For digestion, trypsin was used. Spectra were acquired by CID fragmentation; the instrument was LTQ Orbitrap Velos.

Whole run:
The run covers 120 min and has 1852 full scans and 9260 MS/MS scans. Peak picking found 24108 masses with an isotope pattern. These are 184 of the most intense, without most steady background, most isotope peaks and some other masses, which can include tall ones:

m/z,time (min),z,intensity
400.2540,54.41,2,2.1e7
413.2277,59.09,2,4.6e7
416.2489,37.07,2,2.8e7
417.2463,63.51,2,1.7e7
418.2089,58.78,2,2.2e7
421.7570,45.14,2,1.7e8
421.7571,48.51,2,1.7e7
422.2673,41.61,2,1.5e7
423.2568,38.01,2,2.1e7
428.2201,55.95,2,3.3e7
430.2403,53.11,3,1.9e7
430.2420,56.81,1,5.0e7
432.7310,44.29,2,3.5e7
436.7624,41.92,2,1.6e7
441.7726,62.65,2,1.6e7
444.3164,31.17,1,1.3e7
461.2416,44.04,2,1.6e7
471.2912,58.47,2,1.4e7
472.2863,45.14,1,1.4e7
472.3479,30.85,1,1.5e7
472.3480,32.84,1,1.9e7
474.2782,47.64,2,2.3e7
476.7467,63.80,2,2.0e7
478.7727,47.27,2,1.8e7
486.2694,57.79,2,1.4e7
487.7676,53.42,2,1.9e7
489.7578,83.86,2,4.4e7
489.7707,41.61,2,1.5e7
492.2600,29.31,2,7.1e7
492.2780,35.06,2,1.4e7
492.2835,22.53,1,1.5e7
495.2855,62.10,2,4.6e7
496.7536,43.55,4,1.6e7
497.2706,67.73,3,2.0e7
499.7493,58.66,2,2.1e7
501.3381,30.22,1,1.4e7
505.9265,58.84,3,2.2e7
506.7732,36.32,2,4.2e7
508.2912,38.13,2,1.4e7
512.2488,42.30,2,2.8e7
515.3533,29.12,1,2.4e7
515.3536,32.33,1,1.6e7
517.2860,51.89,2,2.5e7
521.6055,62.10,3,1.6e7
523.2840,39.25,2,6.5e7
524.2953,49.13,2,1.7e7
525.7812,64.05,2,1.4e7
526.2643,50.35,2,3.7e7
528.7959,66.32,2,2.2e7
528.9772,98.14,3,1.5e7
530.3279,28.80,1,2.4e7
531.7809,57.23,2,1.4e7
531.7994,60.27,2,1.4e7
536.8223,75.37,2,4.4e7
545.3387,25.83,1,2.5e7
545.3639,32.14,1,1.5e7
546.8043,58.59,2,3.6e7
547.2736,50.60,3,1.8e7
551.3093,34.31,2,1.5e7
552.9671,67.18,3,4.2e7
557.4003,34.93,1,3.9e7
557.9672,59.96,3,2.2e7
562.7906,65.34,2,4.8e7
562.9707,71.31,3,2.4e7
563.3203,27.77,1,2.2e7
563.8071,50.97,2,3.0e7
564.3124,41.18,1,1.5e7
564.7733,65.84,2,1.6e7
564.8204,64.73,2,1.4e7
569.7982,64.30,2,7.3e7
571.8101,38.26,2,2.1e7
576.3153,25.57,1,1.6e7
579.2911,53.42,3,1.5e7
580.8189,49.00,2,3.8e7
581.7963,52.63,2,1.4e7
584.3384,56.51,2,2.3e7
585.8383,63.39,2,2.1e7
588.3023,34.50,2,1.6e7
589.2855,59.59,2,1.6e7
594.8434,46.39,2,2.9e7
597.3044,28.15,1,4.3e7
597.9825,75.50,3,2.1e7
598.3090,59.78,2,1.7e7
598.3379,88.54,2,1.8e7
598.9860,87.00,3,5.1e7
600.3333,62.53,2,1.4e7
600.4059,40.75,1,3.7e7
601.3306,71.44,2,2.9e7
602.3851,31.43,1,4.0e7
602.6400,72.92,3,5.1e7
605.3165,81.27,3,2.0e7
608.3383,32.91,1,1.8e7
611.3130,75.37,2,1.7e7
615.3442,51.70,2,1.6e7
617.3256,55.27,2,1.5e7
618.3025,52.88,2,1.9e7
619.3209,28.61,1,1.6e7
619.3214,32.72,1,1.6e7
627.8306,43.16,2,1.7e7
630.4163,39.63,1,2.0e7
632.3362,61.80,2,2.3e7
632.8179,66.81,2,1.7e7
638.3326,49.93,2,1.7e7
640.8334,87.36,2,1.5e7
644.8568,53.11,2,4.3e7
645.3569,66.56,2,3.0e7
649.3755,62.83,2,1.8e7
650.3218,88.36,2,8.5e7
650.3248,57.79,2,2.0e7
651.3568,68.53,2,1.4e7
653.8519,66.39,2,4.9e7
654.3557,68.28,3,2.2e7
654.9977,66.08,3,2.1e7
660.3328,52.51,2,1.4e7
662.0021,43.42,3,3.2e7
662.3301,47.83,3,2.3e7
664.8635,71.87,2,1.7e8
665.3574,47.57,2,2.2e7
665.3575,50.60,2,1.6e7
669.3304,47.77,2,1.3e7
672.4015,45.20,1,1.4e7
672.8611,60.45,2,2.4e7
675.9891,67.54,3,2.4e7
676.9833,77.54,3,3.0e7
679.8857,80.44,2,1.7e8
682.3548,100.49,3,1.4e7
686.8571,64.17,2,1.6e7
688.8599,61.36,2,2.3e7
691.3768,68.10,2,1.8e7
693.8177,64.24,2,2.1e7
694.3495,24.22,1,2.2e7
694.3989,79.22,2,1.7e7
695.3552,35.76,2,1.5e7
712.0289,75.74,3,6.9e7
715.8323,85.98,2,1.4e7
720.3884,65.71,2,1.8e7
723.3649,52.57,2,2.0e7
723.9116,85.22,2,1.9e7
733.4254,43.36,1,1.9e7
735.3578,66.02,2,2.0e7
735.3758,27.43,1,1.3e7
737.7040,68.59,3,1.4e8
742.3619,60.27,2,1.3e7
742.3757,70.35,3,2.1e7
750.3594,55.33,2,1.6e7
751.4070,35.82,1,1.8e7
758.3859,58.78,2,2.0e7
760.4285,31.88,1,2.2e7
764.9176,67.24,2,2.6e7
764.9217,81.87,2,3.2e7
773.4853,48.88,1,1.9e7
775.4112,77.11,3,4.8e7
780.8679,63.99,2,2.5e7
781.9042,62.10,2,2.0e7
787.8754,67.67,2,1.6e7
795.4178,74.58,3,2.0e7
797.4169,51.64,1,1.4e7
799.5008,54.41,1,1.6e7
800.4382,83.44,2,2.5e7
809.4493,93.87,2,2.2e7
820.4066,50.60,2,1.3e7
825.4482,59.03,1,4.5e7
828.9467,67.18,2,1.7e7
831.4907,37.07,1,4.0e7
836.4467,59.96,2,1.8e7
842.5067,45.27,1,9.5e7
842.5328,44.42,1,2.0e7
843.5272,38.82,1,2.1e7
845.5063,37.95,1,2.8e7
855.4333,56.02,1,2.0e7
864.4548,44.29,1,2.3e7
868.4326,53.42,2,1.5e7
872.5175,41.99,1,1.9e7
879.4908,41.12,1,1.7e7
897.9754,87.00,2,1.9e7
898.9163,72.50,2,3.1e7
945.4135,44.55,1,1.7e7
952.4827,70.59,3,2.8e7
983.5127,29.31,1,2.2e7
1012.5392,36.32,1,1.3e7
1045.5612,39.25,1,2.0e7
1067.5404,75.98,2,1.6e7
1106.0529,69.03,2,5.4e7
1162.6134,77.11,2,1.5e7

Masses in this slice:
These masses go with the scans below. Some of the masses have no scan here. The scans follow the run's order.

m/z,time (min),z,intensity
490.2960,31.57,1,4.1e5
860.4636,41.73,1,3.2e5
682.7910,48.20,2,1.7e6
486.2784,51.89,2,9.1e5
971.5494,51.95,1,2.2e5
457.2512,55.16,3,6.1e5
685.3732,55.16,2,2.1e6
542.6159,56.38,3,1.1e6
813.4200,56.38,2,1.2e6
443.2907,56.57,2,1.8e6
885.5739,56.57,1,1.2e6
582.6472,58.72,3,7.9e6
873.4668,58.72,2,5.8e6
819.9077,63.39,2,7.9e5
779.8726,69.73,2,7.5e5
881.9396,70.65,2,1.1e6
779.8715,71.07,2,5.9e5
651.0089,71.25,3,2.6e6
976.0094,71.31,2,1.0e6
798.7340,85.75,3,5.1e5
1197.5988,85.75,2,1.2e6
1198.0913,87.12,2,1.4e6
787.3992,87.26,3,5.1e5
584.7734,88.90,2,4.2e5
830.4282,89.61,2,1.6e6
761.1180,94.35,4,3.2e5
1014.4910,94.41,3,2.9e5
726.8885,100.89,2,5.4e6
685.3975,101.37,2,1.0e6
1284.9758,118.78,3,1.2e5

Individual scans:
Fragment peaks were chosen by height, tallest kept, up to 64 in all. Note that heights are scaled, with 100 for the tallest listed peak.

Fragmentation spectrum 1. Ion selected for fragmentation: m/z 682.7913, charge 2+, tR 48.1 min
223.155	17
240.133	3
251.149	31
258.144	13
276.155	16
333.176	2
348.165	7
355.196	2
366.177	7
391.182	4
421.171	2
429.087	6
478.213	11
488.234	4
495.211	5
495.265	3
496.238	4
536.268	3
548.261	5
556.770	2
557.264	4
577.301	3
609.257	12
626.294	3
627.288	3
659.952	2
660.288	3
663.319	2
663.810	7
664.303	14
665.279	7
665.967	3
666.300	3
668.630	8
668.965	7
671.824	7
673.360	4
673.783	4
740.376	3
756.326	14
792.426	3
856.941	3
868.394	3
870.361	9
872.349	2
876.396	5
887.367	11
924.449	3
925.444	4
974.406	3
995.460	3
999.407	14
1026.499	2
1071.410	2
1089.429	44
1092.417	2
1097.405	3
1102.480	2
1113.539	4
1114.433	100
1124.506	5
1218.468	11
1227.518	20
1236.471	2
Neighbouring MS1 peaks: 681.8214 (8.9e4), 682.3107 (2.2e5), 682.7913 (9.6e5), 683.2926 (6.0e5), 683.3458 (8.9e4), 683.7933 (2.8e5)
Candidate: HIDENFMSDEK, probability 99%
Peak assignments: y9 = 1114.43; b9 = 1089.43; b2 = 251.15; y10 = 1227.52; a2 = 223.16; y2 = 276.16; y8 = 999.41; b6 = 756.33; y2-18 = 258.14; b5 = 609.26; b7 = 887.37; y4 = 478.21; b10 = 1218.47; y7 = 870.36; b3-18 = 348.17; b3 = 366.18; b4 = 495.21; precursor-18(2+) = 673.78; y3 = 391.18; b8 = 974.41; y9-17 = 1097.41; b9-18 = 1071.41

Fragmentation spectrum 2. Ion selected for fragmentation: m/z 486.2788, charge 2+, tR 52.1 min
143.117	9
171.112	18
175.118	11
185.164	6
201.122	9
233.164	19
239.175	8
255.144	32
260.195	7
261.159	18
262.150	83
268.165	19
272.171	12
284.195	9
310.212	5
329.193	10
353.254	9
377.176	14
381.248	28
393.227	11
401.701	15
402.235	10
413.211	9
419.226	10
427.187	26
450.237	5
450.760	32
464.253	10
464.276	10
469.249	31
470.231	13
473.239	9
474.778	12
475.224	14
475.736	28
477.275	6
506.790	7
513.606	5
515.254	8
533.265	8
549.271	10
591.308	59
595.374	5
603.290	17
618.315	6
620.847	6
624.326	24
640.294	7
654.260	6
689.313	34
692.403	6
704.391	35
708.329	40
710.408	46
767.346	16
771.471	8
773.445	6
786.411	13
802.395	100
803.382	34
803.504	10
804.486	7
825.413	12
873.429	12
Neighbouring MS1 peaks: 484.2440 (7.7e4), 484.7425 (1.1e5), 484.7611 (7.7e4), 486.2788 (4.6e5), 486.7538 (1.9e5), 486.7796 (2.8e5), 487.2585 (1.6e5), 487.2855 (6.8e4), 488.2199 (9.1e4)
Candidate: APVLTLDSR, probability 99%
Peak assignments: y2 = 262.15; y5 = 591.31; b7 = 710.41; y6 = 704.39; y8(2+) = 450.76; b4 = 381.25; b3 = 268.17; y3 = 377.18; y1 = 175.12; y7-18(2+) = 393.23; y7(2+) = 402.24; a4 = 353.25; precursor-18(2+) = 477.28; b6 = 595.37; internal-PVL = 310.21

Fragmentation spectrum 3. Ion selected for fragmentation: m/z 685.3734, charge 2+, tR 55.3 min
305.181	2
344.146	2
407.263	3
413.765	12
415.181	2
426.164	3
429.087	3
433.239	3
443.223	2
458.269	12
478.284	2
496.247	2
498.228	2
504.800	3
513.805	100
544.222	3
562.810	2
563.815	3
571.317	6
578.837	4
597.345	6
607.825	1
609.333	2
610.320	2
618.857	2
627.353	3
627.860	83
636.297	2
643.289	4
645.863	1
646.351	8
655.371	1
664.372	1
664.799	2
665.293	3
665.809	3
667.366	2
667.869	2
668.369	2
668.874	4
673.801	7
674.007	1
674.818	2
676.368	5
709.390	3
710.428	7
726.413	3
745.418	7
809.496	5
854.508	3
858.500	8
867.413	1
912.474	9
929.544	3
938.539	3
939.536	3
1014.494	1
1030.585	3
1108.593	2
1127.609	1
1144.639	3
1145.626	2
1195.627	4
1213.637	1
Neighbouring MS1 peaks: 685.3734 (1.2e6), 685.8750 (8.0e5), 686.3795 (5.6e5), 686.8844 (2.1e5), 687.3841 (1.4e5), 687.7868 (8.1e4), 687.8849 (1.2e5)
Candidate: N[Deamidated]LDAEVIRPVSR, probability 99%
Peak assignments: y9(2+) = 513.81; y11(2+) = 627.86; y4 = 458.27; y7(2+) = 413.77; b8 = 912.47; y6-17 = 710.43; y10(2+) = 571.32; y5-17 = 597.35; y7-17 = 809.50; precursor-18(2+) = 676.37; b11 = 1195.63; b6 = 643.29; y8-17 13C = 939.54; y8-17 = 938.54; y9-18(2+) = 504.80; b5 = 544.22; y11-18(2+) = 618.86; b3 = 344.15; y10-17(2+) = 562.81; b4 = 415.18; y8(2+) = 478.28; b10 = 1108.59

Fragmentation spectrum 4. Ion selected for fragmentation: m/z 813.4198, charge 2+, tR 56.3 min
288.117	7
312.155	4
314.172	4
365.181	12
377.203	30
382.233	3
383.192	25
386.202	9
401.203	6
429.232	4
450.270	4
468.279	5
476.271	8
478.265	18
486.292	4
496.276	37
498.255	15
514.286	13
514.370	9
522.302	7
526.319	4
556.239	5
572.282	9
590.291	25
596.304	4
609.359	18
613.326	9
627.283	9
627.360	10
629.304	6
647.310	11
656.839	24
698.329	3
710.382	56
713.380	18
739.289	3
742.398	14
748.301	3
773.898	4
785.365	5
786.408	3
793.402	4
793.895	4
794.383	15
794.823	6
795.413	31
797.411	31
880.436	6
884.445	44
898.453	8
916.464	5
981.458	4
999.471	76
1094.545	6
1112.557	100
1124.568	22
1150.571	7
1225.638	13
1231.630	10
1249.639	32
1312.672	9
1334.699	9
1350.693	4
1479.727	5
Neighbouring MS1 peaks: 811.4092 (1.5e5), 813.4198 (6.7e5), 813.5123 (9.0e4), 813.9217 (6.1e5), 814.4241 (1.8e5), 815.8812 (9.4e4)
Candidate: EALSIIDSSPHVTEK, probability 99%
Peak assignments: y10 = 1112.56; y9 = 999.47; y6 = 710.38; y8 = 884.45; b5-18 = 496.28; b12 = 1249.64; y7 = 797.41; y3 = 377.20; b4-18 = 383.19; y12(2+) = 656.84; b6-18 = 609.36; y13(2+) = 713.38; b7 = 742.40; b5 = 514.29; y11 = 1225.64; b12-18 = 1231.63; y12 = 1312.67; y5 = 613.33; y4 = 476.27; b9-18 = 898.45; b11 = 1150.57; b4 = 401.20; y10-18 = 1094.55; b9 = 916.46; b14 = 1479.73; y5-17 = 596.30; b13 = 1350.69; y9-18 = 981.46; b3 = 314.17; a5 = 486.29; internal-SIID = 429.23

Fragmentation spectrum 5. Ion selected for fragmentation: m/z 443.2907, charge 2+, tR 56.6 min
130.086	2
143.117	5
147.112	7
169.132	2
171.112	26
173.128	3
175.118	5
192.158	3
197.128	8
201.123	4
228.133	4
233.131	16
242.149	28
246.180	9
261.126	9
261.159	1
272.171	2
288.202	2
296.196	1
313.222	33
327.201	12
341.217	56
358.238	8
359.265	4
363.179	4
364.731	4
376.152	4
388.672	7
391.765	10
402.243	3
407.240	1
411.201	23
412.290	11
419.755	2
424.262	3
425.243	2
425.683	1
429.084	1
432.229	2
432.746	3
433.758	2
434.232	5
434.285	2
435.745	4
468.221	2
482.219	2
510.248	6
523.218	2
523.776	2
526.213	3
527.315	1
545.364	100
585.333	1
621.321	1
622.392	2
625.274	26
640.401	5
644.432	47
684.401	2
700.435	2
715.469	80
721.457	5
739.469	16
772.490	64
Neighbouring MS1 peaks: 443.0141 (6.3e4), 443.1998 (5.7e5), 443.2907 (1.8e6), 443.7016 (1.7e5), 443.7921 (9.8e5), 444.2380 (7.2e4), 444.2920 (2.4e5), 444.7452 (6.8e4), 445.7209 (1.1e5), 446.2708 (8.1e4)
Candidate: IGAVVSLVK, probability 99%
Peak assignments: y5 = 545.36; y7 = 715.47; y8 = 772.49; b4 = 341.22; y6 = 644.43; a4 = 313.22; b3 = 242.15; b2 = 171.11; b8 = 739.47; internal-GAVV = 327.20; y2 = 246.18; y7(2+) = 358.24; y1 = 147.11; b8-18 = 721.46; a2 = 143.12; b7 = 640.40; internal-GAV = 228.13; y3 = 359.27; internal-SL = 201.12; internal-SL-28 = 173.13; b7-18 = 622.39; y1-17 = 130.09; precursor-18(2+) = 434.29; b6 = 527.32

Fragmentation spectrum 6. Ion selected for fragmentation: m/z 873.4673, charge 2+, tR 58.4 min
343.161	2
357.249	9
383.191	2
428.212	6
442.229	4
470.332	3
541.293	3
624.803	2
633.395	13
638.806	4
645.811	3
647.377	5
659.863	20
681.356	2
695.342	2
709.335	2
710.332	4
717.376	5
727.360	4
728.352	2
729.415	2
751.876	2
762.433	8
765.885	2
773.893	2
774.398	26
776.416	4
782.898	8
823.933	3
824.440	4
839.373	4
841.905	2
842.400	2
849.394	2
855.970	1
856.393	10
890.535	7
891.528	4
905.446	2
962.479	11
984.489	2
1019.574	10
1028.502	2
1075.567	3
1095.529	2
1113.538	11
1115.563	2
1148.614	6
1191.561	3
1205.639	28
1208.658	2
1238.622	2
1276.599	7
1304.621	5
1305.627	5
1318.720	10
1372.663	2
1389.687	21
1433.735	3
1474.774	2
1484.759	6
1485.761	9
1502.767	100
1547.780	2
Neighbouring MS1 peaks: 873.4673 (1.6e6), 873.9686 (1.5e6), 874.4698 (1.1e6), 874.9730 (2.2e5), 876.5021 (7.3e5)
Candidate: VVNDLGEEKEYIIPK, probability 99%
Peak assignments: b13 = 1502.77; y10 = 1205.64; y13(2+) = 774.40; b12 = 1389.69; y11(2+) = 659.86; y5 = 633.40; b10 = 1113.54; y8 = 1019.57; y11 = 1318.72; b8 = 856.39; y3 = 357.25; b13-18 13C = 1485.76; y6 = 762.43; y7 = 890.54; b11 = 1276.60; y9 = 1148.61; b13-18 = 1484.76; b4 = 428.21; y12(2+) = 717.38; b8-17 = 839.37; y14(2+) 13C = 824.44; b11(2+) = 638.81; b7 = 727.36; internal-VNDL = 442.23; b7-17 = 710.33; b5 = 541.29; y14(2+) = 823.93; y4 = 470.33; y12 = 1433.74; b9 = 984.49; y13 = 1547.78; b12(2+) = 695.34; a13 = 1474.77; b10-18 = 1095.53; b12-17 = 1372.66; internal-NDL = 343.16; y13-17(2+) = 765.89

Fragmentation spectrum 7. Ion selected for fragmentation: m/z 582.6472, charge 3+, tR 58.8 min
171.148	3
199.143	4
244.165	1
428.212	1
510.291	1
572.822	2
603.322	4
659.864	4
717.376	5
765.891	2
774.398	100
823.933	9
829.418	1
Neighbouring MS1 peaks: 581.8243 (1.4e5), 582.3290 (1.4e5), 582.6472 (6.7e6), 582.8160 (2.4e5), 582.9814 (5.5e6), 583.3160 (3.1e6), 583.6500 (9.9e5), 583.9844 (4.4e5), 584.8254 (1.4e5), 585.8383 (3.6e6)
Same neutral mass as scan 6, at another charge and at about the same time. Shared peaks include that scan's b4, y11(2+), y12(2+), y13(2+) and y14(2+).
Candidate: VVNDLGEEKEYIIPK, probability 99%
Peak assignments: y13(2+) = 774.40; y14(2+) = 823.93; y12(2+) = 717.38; y11(2+) = 659.86; y10(2+) = 603.32; b2 = 199.14; a2 = 171.15; y13-17(2+) = 765.89; y8(2+) = 510.29; b4 = 428.21; y2 = 244.17

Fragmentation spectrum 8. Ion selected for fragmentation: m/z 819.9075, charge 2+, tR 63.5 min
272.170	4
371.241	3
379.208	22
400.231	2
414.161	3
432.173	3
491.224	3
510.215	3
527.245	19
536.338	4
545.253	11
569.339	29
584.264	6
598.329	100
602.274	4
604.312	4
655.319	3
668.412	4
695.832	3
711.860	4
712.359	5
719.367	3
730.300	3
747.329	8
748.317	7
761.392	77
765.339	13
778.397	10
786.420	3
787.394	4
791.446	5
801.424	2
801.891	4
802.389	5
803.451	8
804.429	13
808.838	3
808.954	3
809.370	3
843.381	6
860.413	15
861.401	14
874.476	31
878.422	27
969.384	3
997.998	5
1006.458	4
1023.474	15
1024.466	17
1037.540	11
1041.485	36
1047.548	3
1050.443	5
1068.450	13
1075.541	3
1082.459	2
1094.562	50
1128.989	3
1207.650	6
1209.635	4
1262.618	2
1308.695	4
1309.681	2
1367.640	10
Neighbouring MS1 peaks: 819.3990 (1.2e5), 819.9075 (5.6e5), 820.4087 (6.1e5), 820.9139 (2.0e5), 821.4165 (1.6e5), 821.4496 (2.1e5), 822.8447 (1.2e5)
Candidate: SNETIGYLYPTGAPR, probability 99%
Peak assignments: y6 = 598.33; y7 = 761.39; y10 = 1094.56; b9 = 1041.49; y8 = 874.48; b8 = 878.42; b5-18 = 527.25; b9-17 = 1024.47; b9-18 = 1023.47; b8-18 = 860.41; b8-17 = 861.40; b7 = 765.34; y9 = 1037.54; b5 = 545.25; b13 = 1367.64; b7-18 = 747.33; b7-17 = 748.32; b6-18 = 584.26; y11 = 1207.65; y2 = 272.17; y12 = 1308.70; b6 = 602.27; b4-18 = 414.16; b4 = 432.17; y13(2+) = 719.37; y4 = 400.23

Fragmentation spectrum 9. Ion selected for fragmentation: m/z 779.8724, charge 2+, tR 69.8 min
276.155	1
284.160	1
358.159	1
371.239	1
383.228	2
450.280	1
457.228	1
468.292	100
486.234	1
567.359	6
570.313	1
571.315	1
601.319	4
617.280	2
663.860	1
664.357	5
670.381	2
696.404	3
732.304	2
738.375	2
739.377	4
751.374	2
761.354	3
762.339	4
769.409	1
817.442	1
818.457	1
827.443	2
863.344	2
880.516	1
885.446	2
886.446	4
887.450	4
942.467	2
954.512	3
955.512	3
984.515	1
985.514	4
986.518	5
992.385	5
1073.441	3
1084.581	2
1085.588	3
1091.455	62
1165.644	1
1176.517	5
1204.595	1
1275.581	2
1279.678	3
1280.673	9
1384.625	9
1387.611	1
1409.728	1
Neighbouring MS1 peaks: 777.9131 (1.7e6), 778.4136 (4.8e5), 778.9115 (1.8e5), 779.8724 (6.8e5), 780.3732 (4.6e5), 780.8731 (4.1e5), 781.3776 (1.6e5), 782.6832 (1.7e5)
Candidate: SPVVCMDMEVPPVR, probability 98%
Peak assignments: y4 = 468.29; b10 = 1091.46; b13 = 1384.63; y5 = 567.36; y10 = 1176.52; b9 = 992.39; y6 = 696.40; b10-18 = 1073.44; y8 = 942.47; b7 = 732.30; b6 = 617.28; y7 = 827.44; b4 = 383.23; b8 = 863.34; y11 = 1275.58; y4-18 = 450.28; b5 = 486.23; y3 = 371.24; b3 = 284.16

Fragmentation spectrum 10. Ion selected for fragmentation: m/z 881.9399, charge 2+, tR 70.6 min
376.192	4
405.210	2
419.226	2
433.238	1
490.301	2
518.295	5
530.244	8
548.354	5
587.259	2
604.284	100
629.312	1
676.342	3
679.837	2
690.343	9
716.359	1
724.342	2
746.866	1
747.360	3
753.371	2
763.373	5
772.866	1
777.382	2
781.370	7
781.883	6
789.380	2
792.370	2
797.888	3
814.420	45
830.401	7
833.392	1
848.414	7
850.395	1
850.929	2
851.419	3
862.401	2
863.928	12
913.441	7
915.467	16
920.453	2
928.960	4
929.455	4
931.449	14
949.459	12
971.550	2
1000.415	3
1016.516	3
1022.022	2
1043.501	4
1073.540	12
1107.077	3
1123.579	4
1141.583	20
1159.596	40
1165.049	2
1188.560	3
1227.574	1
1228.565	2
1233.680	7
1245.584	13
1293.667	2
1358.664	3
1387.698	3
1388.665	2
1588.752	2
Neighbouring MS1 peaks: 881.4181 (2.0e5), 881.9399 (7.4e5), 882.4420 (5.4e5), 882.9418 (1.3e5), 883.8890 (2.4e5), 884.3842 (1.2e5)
Candidate: VTGFLGN[Deamidated]GTTPIPMSNR, probability 99%
Peak assignments: y5 = 604.28; y7 = 814.42; b12 = 1159.60; b12-18 = 1141.58; y8 = 915.47; b10-18 = 931.45; y12 = 1245.58; y10 = 1073.54; b10 = 949.46; b7 = 690.34; b9 = 848.41; b9-18 = 830.40; y15(2+) = 781.88; b5 = 518.30; y3 = 376.19; b8 = 747.36; y9 = 1016.52; y13 = 1358.66; b14 = 1387.70; y11 = 1188.56; y13(2+) = 679.84; internal-TGFL = 419.23; y5-17 = 587.26; y14(2+) = 753.37; y12-17 = 1228.57; b4 = 405.21; a5 = 490.30; b16 = 1588.75; y12-18 = 1227.57

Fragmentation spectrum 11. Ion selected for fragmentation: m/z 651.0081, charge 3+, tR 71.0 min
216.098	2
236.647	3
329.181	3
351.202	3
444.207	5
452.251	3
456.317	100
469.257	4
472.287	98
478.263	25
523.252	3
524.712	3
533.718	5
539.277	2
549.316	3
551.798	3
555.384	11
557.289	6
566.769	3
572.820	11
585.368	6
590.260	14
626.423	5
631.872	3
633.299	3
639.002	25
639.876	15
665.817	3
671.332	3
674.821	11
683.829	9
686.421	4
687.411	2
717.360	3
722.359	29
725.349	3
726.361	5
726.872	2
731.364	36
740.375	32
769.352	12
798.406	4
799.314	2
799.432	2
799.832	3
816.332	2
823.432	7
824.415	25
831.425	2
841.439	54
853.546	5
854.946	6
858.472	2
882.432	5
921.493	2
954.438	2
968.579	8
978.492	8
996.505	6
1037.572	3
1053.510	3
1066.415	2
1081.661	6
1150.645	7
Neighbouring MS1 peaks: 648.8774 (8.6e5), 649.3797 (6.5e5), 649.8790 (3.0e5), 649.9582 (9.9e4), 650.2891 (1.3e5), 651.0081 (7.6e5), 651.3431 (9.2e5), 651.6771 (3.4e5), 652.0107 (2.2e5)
Candidate: ELLSKYDFPGDTIPVTR, probability 99%
Peak assignments: y4 = 472.29; y8-17 = 841.44; b13-18(2+) = 731.36; b13(2+) = 740.38; y9(2+) = 478.26; b12-18(2+) = 674.82; b12(2+) = 683.83; b8-18 = 978.49; y15(2+) = 854.95; y5 = 585.37; b8 = 996.51; y6 = 686.42; y9-18(2+) = 469.26; y14(2+) = 798.41; y10(2+) = 551.80; y4(2+) = 236.65; b11(2+) = 633.30; b7-18 = 831.43; y8 = 858.47

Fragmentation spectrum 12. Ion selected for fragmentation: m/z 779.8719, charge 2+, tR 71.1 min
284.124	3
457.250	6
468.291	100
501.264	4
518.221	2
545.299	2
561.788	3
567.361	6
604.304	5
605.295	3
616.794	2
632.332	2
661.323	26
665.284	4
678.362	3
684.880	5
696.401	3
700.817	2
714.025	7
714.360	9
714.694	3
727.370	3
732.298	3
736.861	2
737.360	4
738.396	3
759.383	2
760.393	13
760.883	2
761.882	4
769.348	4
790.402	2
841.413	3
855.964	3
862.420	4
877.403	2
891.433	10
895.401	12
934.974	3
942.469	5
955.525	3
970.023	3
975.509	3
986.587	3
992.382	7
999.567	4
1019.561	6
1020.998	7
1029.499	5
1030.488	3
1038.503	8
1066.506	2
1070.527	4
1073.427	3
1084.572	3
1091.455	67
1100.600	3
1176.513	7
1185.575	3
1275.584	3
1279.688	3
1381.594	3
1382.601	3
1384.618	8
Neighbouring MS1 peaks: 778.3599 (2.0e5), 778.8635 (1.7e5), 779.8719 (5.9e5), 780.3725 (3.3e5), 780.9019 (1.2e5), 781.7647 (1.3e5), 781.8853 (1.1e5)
The same precursor as scan 9. Recurring here: scan 9's b10, b13, y4, y5, y6, y8, y10 and y11.
Candidate: SPVVCMDMEVPPVR, probability 99%
Peak assignments: y4 = 468.29; b10 = 1091.46; b13 = 1384.62; y10 = 1176.51; b9 = 992.38; y5 = 567.36; y8 = 942.47; b10-18 = 1073.43; b7 = 732.30; y11 = 1275.58; y6 = 696.40

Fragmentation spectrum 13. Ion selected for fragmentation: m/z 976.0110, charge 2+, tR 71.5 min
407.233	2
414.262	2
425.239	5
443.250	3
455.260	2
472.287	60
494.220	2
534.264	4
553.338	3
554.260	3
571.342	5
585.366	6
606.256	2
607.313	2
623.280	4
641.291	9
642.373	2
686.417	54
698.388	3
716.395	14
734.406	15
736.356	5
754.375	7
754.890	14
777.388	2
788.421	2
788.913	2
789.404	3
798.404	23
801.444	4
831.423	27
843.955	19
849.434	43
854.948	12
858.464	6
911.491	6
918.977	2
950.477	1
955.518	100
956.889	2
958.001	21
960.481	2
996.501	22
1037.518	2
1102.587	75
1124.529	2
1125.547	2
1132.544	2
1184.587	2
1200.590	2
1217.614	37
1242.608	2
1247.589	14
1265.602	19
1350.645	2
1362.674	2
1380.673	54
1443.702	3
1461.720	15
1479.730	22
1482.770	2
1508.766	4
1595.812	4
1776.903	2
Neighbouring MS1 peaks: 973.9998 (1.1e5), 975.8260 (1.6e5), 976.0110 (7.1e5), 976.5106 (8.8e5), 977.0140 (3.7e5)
The same neutral mass as scan 11, at another charge and at about the same time. Recurring here: that scan's b8, y4, y5, y6, y8, y14(2+) and y15(2+).
Candidate: ELLSKYDFPGDTIPVTR, probability 99%
Peak assignments: y9 = 955.52; y10 = 1102.59; y4 = 472.29; y6 = 686.42; y12 = 1380.67; b7 = 849.43; y11 = 1217.61; b7-18 = 831.42; y14(2+) = 798.40; b13 = 1479.73; b8 = 996.50; b11 = 1265.60; b13-18 = 1461.72; b6 = 734.41; b6-18 = 716.40; y13(2+) = 754.89; b11-18 = 1247.59; y15(2+) = 854.95; y16(2+) = 911.49; y8 = 858.46; y5 = 585.37; b5 = 571.34; b4-18 = 425.24; y13 = 1508.77; y14 = 1595.81; y7 = 801.44; internal-KYDF = 554.26; b5-18 = 553.34; y14-18(2+) = 789.40; b4 = 443.25; internal-SKYD = 494.22; b16 = 1776.90; y12-18 = 1362.67; y4-17 = 455.26; y11-17 = 1200.59

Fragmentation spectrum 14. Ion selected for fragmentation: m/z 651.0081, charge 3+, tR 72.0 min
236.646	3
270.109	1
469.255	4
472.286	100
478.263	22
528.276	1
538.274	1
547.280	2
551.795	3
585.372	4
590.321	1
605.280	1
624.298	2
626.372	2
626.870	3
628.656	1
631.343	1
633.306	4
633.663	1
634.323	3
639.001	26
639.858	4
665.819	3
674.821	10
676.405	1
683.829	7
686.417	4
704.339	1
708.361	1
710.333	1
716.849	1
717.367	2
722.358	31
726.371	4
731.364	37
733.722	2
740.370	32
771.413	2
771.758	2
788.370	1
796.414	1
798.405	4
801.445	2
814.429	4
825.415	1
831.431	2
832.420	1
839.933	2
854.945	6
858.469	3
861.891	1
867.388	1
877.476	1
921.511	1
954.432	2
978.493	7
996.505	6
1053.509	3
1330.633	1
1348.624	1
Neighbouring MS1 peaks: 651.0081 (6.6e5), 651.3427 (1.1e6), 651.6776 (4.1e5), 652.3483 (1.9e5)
The same precursor as scan 11. The peaks in common include scan 11's y4(2+), y5, y6, y8, y9(2+), y10(2+), y14(2+) and y15(2+).
Candidate: ELLSKYDFPGDTIPVTR, probability 99%
Peak assignments: y4 = 472.29; b13-18(2+) = 731.36; b13(2+) = 740.37; y9(2+) = 478.26; b12-18(2+) = 674.82; b12(2+) = 683.83; b8-18 = 978.49; b8 = 996.51; y15(2+) = 854.95; y5 = 585.37; b11(2+) = 633.31; y6 = 686.42; y9-18(2+) = 469.26; y14(2+) = 798.41; y10(2+) = 551.80; y4(2+) = 236.65; y8 = 858.47; b11-18(2+) = 624.30; b7-18 = 831.43; b9(2+) = 547.28; y7 = 801.45; internal-PGD = 270.11; b9-18(2+) = 538.27

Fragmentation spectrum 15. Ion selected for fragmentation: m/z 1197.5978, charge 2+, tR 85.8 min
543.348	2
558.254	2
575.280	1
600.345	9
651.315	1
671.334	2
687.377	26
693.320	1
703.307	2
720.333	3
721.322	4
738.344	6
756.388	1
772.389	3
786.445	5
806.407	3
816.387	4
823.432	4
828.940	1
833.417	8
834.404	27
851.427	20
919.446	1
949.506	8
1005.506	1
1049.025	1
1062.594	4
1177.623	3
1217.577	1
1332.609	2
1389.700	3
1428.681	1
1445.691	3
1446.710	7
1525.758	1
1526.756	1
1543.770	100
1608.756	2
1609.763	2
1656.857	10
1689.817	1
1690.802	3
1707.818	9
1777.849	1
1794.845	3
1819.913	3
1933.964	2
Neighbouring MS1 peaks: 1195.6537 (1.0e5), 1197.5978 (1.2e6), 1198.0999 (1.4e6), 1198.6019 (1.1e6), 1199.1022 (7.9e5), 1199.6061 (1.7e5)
Candidate: SPLYNYLPGPDDIYVSPSQIR, probability 99%
Peak assignments: y14 = 1543.77; b7-17 = 834.40; y6 = 687.38; b7 = 851.43; y15 = 1656.86; b15 = 1707.82; y5 = 600.35; b7-18 = 833.42; y8 = 949.51; y13 = 1446.71; b6 = 738.34; y7 = 786.45; b6-17 = 721.32; y9 = 1062.59; a7 = 823.43; b13 = 1445.69; y12 = 1389.70; y10 = 1177.62; b15-17 = 1690.80; y14(2+) = 772.39; b16 = 1794.85; b6-18 = 720.33; y16 = 1819.91; b14 13C = 1609.76; b12 = 1332.61; y17 = 1933.96; b5-17 = 558.25; b14 = 1608.76; internal-PLYNY = 651.32; y18(2+) = 1049.03; y14-17 = 1526.76; b15-18 = 1689.82; b5 = 575.28; y14-18 = 1525.76; b11 = 1217.58; y15(2+) = 828.94; b9 = 1005.51

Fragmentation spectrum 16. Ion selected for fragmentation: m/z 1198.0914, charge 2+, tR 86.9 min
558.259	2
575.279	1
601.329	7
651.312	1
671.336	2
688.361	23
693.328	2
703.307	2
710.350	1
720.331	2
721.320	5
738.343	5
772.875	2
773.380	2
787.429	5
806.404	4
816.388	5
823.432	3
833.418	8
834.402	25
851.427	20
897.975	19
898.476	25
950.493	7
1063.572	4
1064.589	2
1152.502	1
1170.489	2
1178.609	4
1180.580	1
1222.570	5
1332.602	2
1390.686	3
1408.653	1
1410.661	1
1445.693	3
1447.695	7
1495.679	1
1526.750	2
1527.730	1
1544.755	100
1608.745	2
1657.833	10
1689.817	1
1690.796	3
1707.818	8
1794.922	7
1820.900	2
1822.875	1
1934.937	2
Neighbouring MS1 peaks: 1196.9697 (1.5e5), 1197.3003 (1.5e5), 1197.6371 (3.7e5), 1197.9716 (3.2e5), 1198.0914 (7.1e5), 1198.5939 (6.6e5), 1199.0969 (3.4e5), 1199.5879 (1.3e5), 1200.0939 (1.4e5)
Compared with scan 15, the neutral mass is about 0.99 Da heavier. The peaks in common include that scan's b5, b6, b7, b12, b13, b14 and b15. Moved by the same mass: scan 15's y5 to 601.33, y6 to 688.36, y7 to 787.43, y8 to 950.49, y9 to 1063.57.
Candidate: SPLYNYLPGPDDIYVSPSQ[Deamidated]IR, probability 95%
Peak assignments: y14 = 1544.76; b7-17 = 834.40; y6 = 688.36; b7 = 851.43; y15 = 1657.83; b15 = 1707.82; b7-18 = 833.42; y5 = 601.33; y13 = 1447.70; y8 = 950.49; b6 = 738.34; y7 = 787.43; b6-17 = 721.32; y9 = 1063.57; y10 = 1178.61; a7 = 823.43; b15-17 = 1690.80; y12 = 1390.69; b13 = 1445.69; b6-18 = 720.33; b14 = 1608.75; y16 = 1820.90; b12 = 1332.60; y17 = 1934.94; y14(2+) 13C = 773.38; y14-18 = 1526.75; y6-17 = 671.34; b5-17 = 558.26; y14(2+) = 772.88; internal-PLYNY = 651.31; b5 = 575.28; y14-17 = 1527.73; b15-18 = 1689.82; a6 = 710.35

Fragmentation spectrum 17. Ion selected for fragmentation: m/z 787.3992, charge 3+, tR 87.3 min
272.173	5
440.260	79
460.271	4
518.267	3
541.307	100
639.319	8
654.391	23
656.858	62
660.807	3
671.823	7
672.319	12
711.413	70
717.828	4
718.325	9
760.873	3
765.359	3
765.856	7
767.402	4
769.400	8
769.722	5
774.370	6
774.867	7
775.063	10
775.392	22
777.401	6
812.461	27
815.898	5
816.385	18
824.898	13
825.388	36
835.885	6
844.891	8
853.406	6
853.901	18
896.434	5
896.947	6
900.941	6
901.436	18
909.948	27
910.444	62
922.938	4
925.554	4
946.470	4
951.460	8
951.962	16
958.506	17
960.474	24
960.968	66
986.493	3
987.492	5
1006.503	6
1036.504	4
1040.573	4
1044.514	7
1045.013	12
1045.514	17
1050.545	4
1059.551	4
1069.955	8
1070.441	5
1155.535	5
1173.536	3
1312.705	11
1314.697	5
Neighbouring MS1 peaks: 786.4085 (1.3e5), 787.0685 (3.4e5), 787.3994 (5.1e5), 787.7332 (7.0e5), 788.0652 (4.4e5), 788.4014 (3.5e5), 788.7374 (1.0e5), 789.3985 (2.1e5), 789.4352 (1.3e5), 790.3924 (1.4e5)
Candidate: no peptide assigned

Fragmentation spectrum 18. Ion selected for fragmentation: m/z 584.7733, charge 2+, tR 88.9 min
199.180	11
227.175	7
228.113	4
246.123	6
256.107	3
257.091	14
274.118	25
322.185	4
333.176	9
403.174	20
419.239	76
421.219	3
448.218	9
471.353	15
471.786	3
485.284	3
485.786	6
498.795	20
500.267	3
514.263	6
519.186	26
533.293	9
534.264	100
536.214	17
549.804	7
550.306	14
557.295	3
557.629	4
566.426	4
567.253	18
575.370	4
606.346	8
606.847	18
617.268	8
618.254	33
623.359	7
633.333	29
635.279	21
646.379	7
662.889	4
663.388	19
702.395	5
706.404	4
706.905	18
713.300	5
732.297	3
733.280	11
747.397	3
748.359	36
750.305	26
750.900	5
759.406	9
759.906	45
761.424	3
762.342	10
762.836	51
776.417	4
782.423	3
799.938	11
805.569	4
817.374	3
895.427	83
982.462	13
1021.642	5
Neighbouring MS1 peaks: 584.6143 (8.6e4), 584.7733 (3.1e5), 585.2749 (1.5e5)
Candidate: WSFDVDPFR, probability 99%
Peak assignments: y4 = 534.26; y7 = 895.43; y3 = 419.24; y6 = 748.36; y5 = 633.33; b6 = 750.31; b2 = 274.12; b5 = 635.28; b3-18 = 403.17; b4 = 536.21; y8 = 982.46; y7(2+) = 448.22; b5-18 = 617.27; a2 = 246.12; y2 = 322.19; b6-18 = 732.30; b2-18 = 256.11

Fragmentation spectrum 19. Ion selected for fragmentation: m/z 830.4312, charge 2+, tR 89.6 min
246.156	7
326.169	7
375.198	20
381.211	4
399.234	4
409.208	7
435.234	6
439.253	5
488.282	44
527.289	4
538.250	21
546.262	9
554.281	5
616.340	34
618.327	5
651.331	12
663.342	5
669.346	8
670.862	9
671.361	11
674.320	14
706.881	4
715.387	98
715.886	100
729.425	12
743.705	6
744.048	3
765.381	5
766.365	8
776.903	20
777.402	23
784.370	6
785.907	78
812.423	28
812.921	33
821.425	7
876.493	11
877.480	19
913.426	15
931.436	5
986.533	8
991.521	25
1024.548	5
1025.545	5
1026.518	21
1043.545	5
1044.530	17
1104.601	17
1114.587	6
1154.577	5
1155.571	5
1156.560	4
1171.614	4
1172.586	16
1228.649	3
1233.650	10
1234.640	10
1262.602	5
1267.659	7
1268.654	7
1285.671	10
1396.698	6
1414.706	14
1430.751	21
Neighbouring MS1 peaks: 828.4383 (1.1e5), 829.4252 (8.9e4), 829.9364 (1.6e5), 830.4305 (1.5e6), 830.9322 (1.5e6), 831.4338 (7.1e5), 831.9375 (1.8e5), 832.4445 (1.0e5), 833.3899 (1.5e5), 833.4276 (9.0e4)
Candidate: Q[Deamidated]TPVELDFLQIERA, probability 70%
Peak assignments: y12(2+) 13C = 715.89; y12(2+) = 715.39; b13(2+) = 785.91; y4 = 488.28; y5 = 616.34; y8 = 991.52; b13-17(2+) = 777.40; b5-18 = 538.25; b9-18 = 1026.52; y3 = 375.20; b13-18(2+) = 776.90; b9 = 1044.53; y9 = 1104.60; b10 = 1172.59; b8-18 = 913.43; b12 = 1414.71; y6 = 729.43; b6-18 = 651.33; y7 = 876.49; b11 = 1285.67; y10 = 1233.65; b6 = 669.35; b7-18 = 766.37; precursor-18(2+) = 821.43; b11-18 13C = 1268.65; internal-PVE = 326.17; b11-18 = 1267.66; b4-18 = 409.21; y2 = 246.16; b7 = 784.37; b12-18 = 1396.70; b8 = 931.44; b10-18 13C = 1155.57; internal-PVELD = 554.28; b10-18 = 1154.58; internal-PVEL = 439.25; internal-IER = 399.23; y12-17(2+) = 706.88

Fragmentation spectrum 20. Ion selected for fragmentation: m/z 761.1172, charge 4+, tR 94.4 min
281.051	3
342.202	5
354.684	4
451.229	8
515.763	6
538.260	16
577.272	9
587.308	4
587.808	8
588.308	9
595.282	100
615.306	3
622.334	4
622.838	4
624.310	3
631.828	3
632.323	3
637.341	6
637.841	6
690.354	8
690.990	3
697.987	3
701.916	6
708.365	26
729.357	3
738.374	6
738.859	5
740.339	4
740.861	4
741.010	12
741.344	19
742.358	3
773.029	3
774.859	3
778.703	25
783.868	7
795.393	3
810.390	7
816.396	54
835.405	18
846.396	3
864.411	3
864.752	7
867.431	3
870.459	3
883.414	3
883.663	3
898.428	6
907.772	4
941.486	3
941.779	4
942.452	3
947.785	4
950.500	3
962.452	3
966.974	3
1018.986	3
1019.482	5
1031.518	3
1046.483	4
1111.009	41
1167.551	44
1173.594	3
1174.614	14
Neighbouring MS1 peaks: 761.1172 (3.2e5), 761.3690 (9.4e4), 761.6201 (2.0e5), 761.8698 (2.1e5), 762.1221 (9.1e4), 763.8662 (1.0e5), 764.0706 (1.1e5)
Candidate: SLEDKSPLTFEDLSEEDRELLGSFQ[Deamidated]R, probability 95%
Peak assignments: y5 = 595.28; b21(3+) = 816.40; b20(2+) = 1167.55; b19(2+) = 1111.01; y6 = 708.37; b20(3+) = 778.70; b19(3+) 13C = 741.34; b22(3+) = 835.41; y4 = 538.26; b19(3+) = 741.01; y5-18 = 577.27; y3 = 451.23; y6-18 = 690.35; y13(2+) = 783.87; b23(3+) 13C = 864.75; b13(2+) = 738.37; y24(3+) = 947.79; y6(2+) = 354.68; b7-17 = 740.34; b18(2+) = 1046.48; y17(3+) = 690.99; b13-18(2+) = 729.36; b23(3+) = 864.41; b8 = 870.46; b18(3+) = 697.99; y16(2+) = 962.45; b11(2+) = 624.31; b11-18(2+) = 615.31; y13-18(2+) = 774.86; y8 = 950.50; b15(2+) = 846.40

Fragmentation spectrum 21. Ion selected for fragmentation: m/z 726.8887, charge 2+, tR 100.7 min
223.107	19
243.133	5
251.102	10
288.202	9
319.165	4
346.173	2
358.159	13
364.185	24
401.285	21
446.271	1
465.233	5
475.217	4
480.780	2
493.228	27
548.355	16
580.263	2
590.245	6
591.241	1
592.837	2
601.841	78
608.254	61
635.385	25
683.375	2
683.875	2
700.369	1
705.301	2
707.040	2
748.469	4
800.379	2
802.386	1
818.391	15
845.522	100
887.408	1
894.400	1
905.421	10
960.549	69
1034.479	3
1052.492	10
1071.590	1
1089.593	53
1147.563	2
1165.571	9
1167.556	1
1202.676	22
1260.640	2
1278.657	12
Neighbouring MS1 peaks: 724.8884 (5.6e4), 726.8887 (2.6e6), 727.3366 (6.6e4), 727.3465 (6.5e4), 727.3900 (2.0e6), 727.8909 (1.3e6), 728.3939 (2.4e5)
Candidate: SYLEDPISFLIR, probability 99%
Peak assignments: y7 = 845.52; y10(2+) = 601.84; y8 = 960.55; b5 = 608.25; y9 = 1089.59; b4 = 493.23; y5 = 635.39; b3 = 364.19; y10 = 1202.68; y3 = 401.29; a2 = 223.11; y4 = 548.36; b7 = 818.39; internal-LED = 358.16; b11 = 1278.66; b8 = 905.42; b2 = 251.10; b9 = 1052.49; y2 = 288.20; b10 = 1165.57; b5-18 = 590.25; a4 = 465.23; internal-LE = 243.13; b4-18 = 475.22; y6 = 748.47; b9-18 = 1034.48; b10-18 = 1147.56; y11(2+) 13C = 683.88; b11-18 = 1260.64; b7-18 = 800.38; y8(2+) = 480.78; b3-18 = 346.17; b6 = 705.30; y10-18(2+) = 592.84; y11(2+) = 683.38; a5 = 580.26; b8-18 = 887.41; y9-18 = 1071.59

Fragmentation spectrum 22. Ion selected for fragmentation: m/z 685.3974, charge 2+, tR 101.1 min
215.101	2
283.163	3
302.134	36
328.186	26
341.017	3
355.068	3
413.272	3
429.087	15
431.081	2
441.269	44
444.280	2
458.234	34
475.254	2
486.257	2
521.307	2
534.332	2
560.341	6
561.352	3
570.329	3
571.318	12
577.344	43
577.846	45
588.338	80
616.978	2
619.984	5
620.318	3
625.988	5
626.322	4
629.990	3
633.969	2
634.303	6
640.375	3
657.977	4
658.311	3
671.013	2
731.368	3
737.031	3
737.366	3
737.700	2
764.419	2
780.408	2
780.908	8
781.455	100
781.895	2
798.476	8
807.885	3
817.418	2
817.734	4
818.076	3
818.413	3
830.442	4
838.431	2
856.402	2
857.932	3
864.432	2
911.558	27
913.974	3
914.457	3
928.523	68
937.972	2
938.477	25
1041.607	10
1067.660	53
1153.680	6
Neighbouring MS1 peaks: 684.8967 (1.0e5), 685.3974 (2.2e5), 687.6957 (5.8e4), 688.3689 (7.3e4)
Candidate: DVLLFPLLRPDA with an M+1 precursor, probability 99%
Peak assignments: y7 = 781.46; b5 = 588.34; y8 = 928.52; b9 = 1067.66; y10(2+) = 577.85; b4 = 441.27; y3 = 302.13; y4 = 458.23; b8 = 911.56; b3 = 328.19; y5 = 571.32; y9 = 1041.61; b7 = 798.48; a5 = 560.34; b11(2+) = 640.38; b5-18 = 570.33; a4 = 413.27; b2 = 215.10; y9(2+) = 521.31; b9(2+) = 534.33

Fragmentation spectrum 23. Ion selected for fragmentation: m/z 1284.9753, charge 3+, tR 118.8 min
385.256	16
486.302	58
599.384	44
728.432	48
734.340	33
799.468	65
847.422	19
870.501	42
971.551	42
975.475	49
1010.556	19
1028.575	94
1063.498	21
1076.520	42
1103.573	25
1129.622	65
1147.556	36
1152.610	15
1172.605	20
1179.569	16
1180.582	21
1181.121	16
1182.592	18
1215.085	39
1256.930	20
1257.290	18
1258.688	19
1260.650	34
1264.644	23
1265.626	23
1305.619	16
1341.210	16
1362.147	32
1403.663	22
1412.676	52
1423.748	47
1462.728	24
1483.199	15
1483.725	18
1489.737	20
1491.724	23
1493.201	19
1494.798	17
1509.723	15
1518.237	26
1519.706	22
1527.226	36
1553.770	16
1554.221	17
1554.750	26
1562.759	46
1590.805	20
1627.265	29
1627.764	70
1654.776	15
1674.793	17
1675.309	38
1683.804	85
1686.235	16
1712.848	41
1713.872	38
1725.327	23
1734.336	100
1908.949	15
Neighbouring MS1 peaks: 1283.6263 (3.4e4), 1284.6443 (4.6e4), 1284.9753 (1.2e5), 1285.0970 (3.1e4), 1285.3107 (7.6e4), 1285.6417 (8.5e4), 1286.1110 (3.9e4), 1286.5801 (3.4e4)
Candidate: unidentified

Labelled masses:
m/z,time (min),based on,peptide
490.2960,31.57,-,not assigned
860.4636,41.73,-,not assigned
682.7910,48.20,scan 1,HIDENFMSDEK
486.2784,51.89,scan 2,APVLTLDSR
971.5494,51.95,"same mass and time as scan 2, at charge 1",APVLTLDSR
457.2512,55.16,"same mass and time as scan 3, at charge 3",N[Deamidated]LDAEVIRPVSR
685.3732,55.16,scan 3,N[Deamidated]LDAEVIRPVSR
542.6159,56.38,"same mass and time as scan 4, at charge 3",EALSIIDSSPHVTEK
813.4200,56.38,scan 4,EALSIIDSSPHVTEK
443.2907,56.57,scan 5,IGAVVSLVK
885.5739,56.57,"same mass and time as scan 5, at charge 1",IGAVVSLVK
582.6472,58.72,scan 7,VVNDLGEEKEYIIPK
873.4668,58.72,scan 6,VVNDLGEEKEYIIPK
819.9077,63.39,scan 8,SNETIGYLYPTGAPR
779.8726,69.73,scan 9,SPVVCMDMEVPPVR
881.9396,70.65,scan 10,VTGFLGN[Deamidated]GTTPIPMSNR
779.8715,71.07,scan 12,SPVVCMDMEVPPVR
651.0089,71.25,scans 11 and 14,ELLSKYDFPGDTIPVTR
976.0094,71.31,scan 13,ELLSKYDFPGDTIPVTR
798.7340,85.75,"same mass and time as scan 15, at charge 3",SPLYNYLPGPDDIYVSPSQIR
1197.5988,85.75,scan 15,SPLYNYLPGPDDIYVSPSQIR
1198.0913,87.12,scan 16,SPLYNYLPGPDDIYVSPSQ[Deamidated]IR
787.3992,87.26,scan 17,not assigned
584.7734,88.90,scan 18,WSFDVDPFR
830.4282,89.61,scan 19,Q[Deamidated]TPVELDFLQIERA (uncertain)
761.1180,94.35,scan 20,SLEDKSPLTFEDLSEEDRELLGSFQ[Deamidated]R
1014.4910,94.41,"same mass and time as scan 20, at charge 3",SLEDKSPLTFEDLSEEDRELLGSFQ[Deamidated]R
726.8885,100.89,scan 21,SYLEDPISFLIR
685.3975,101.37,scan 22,DVLLFPLLRPDA with an M+1 precursor
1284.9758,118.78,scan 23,not assigned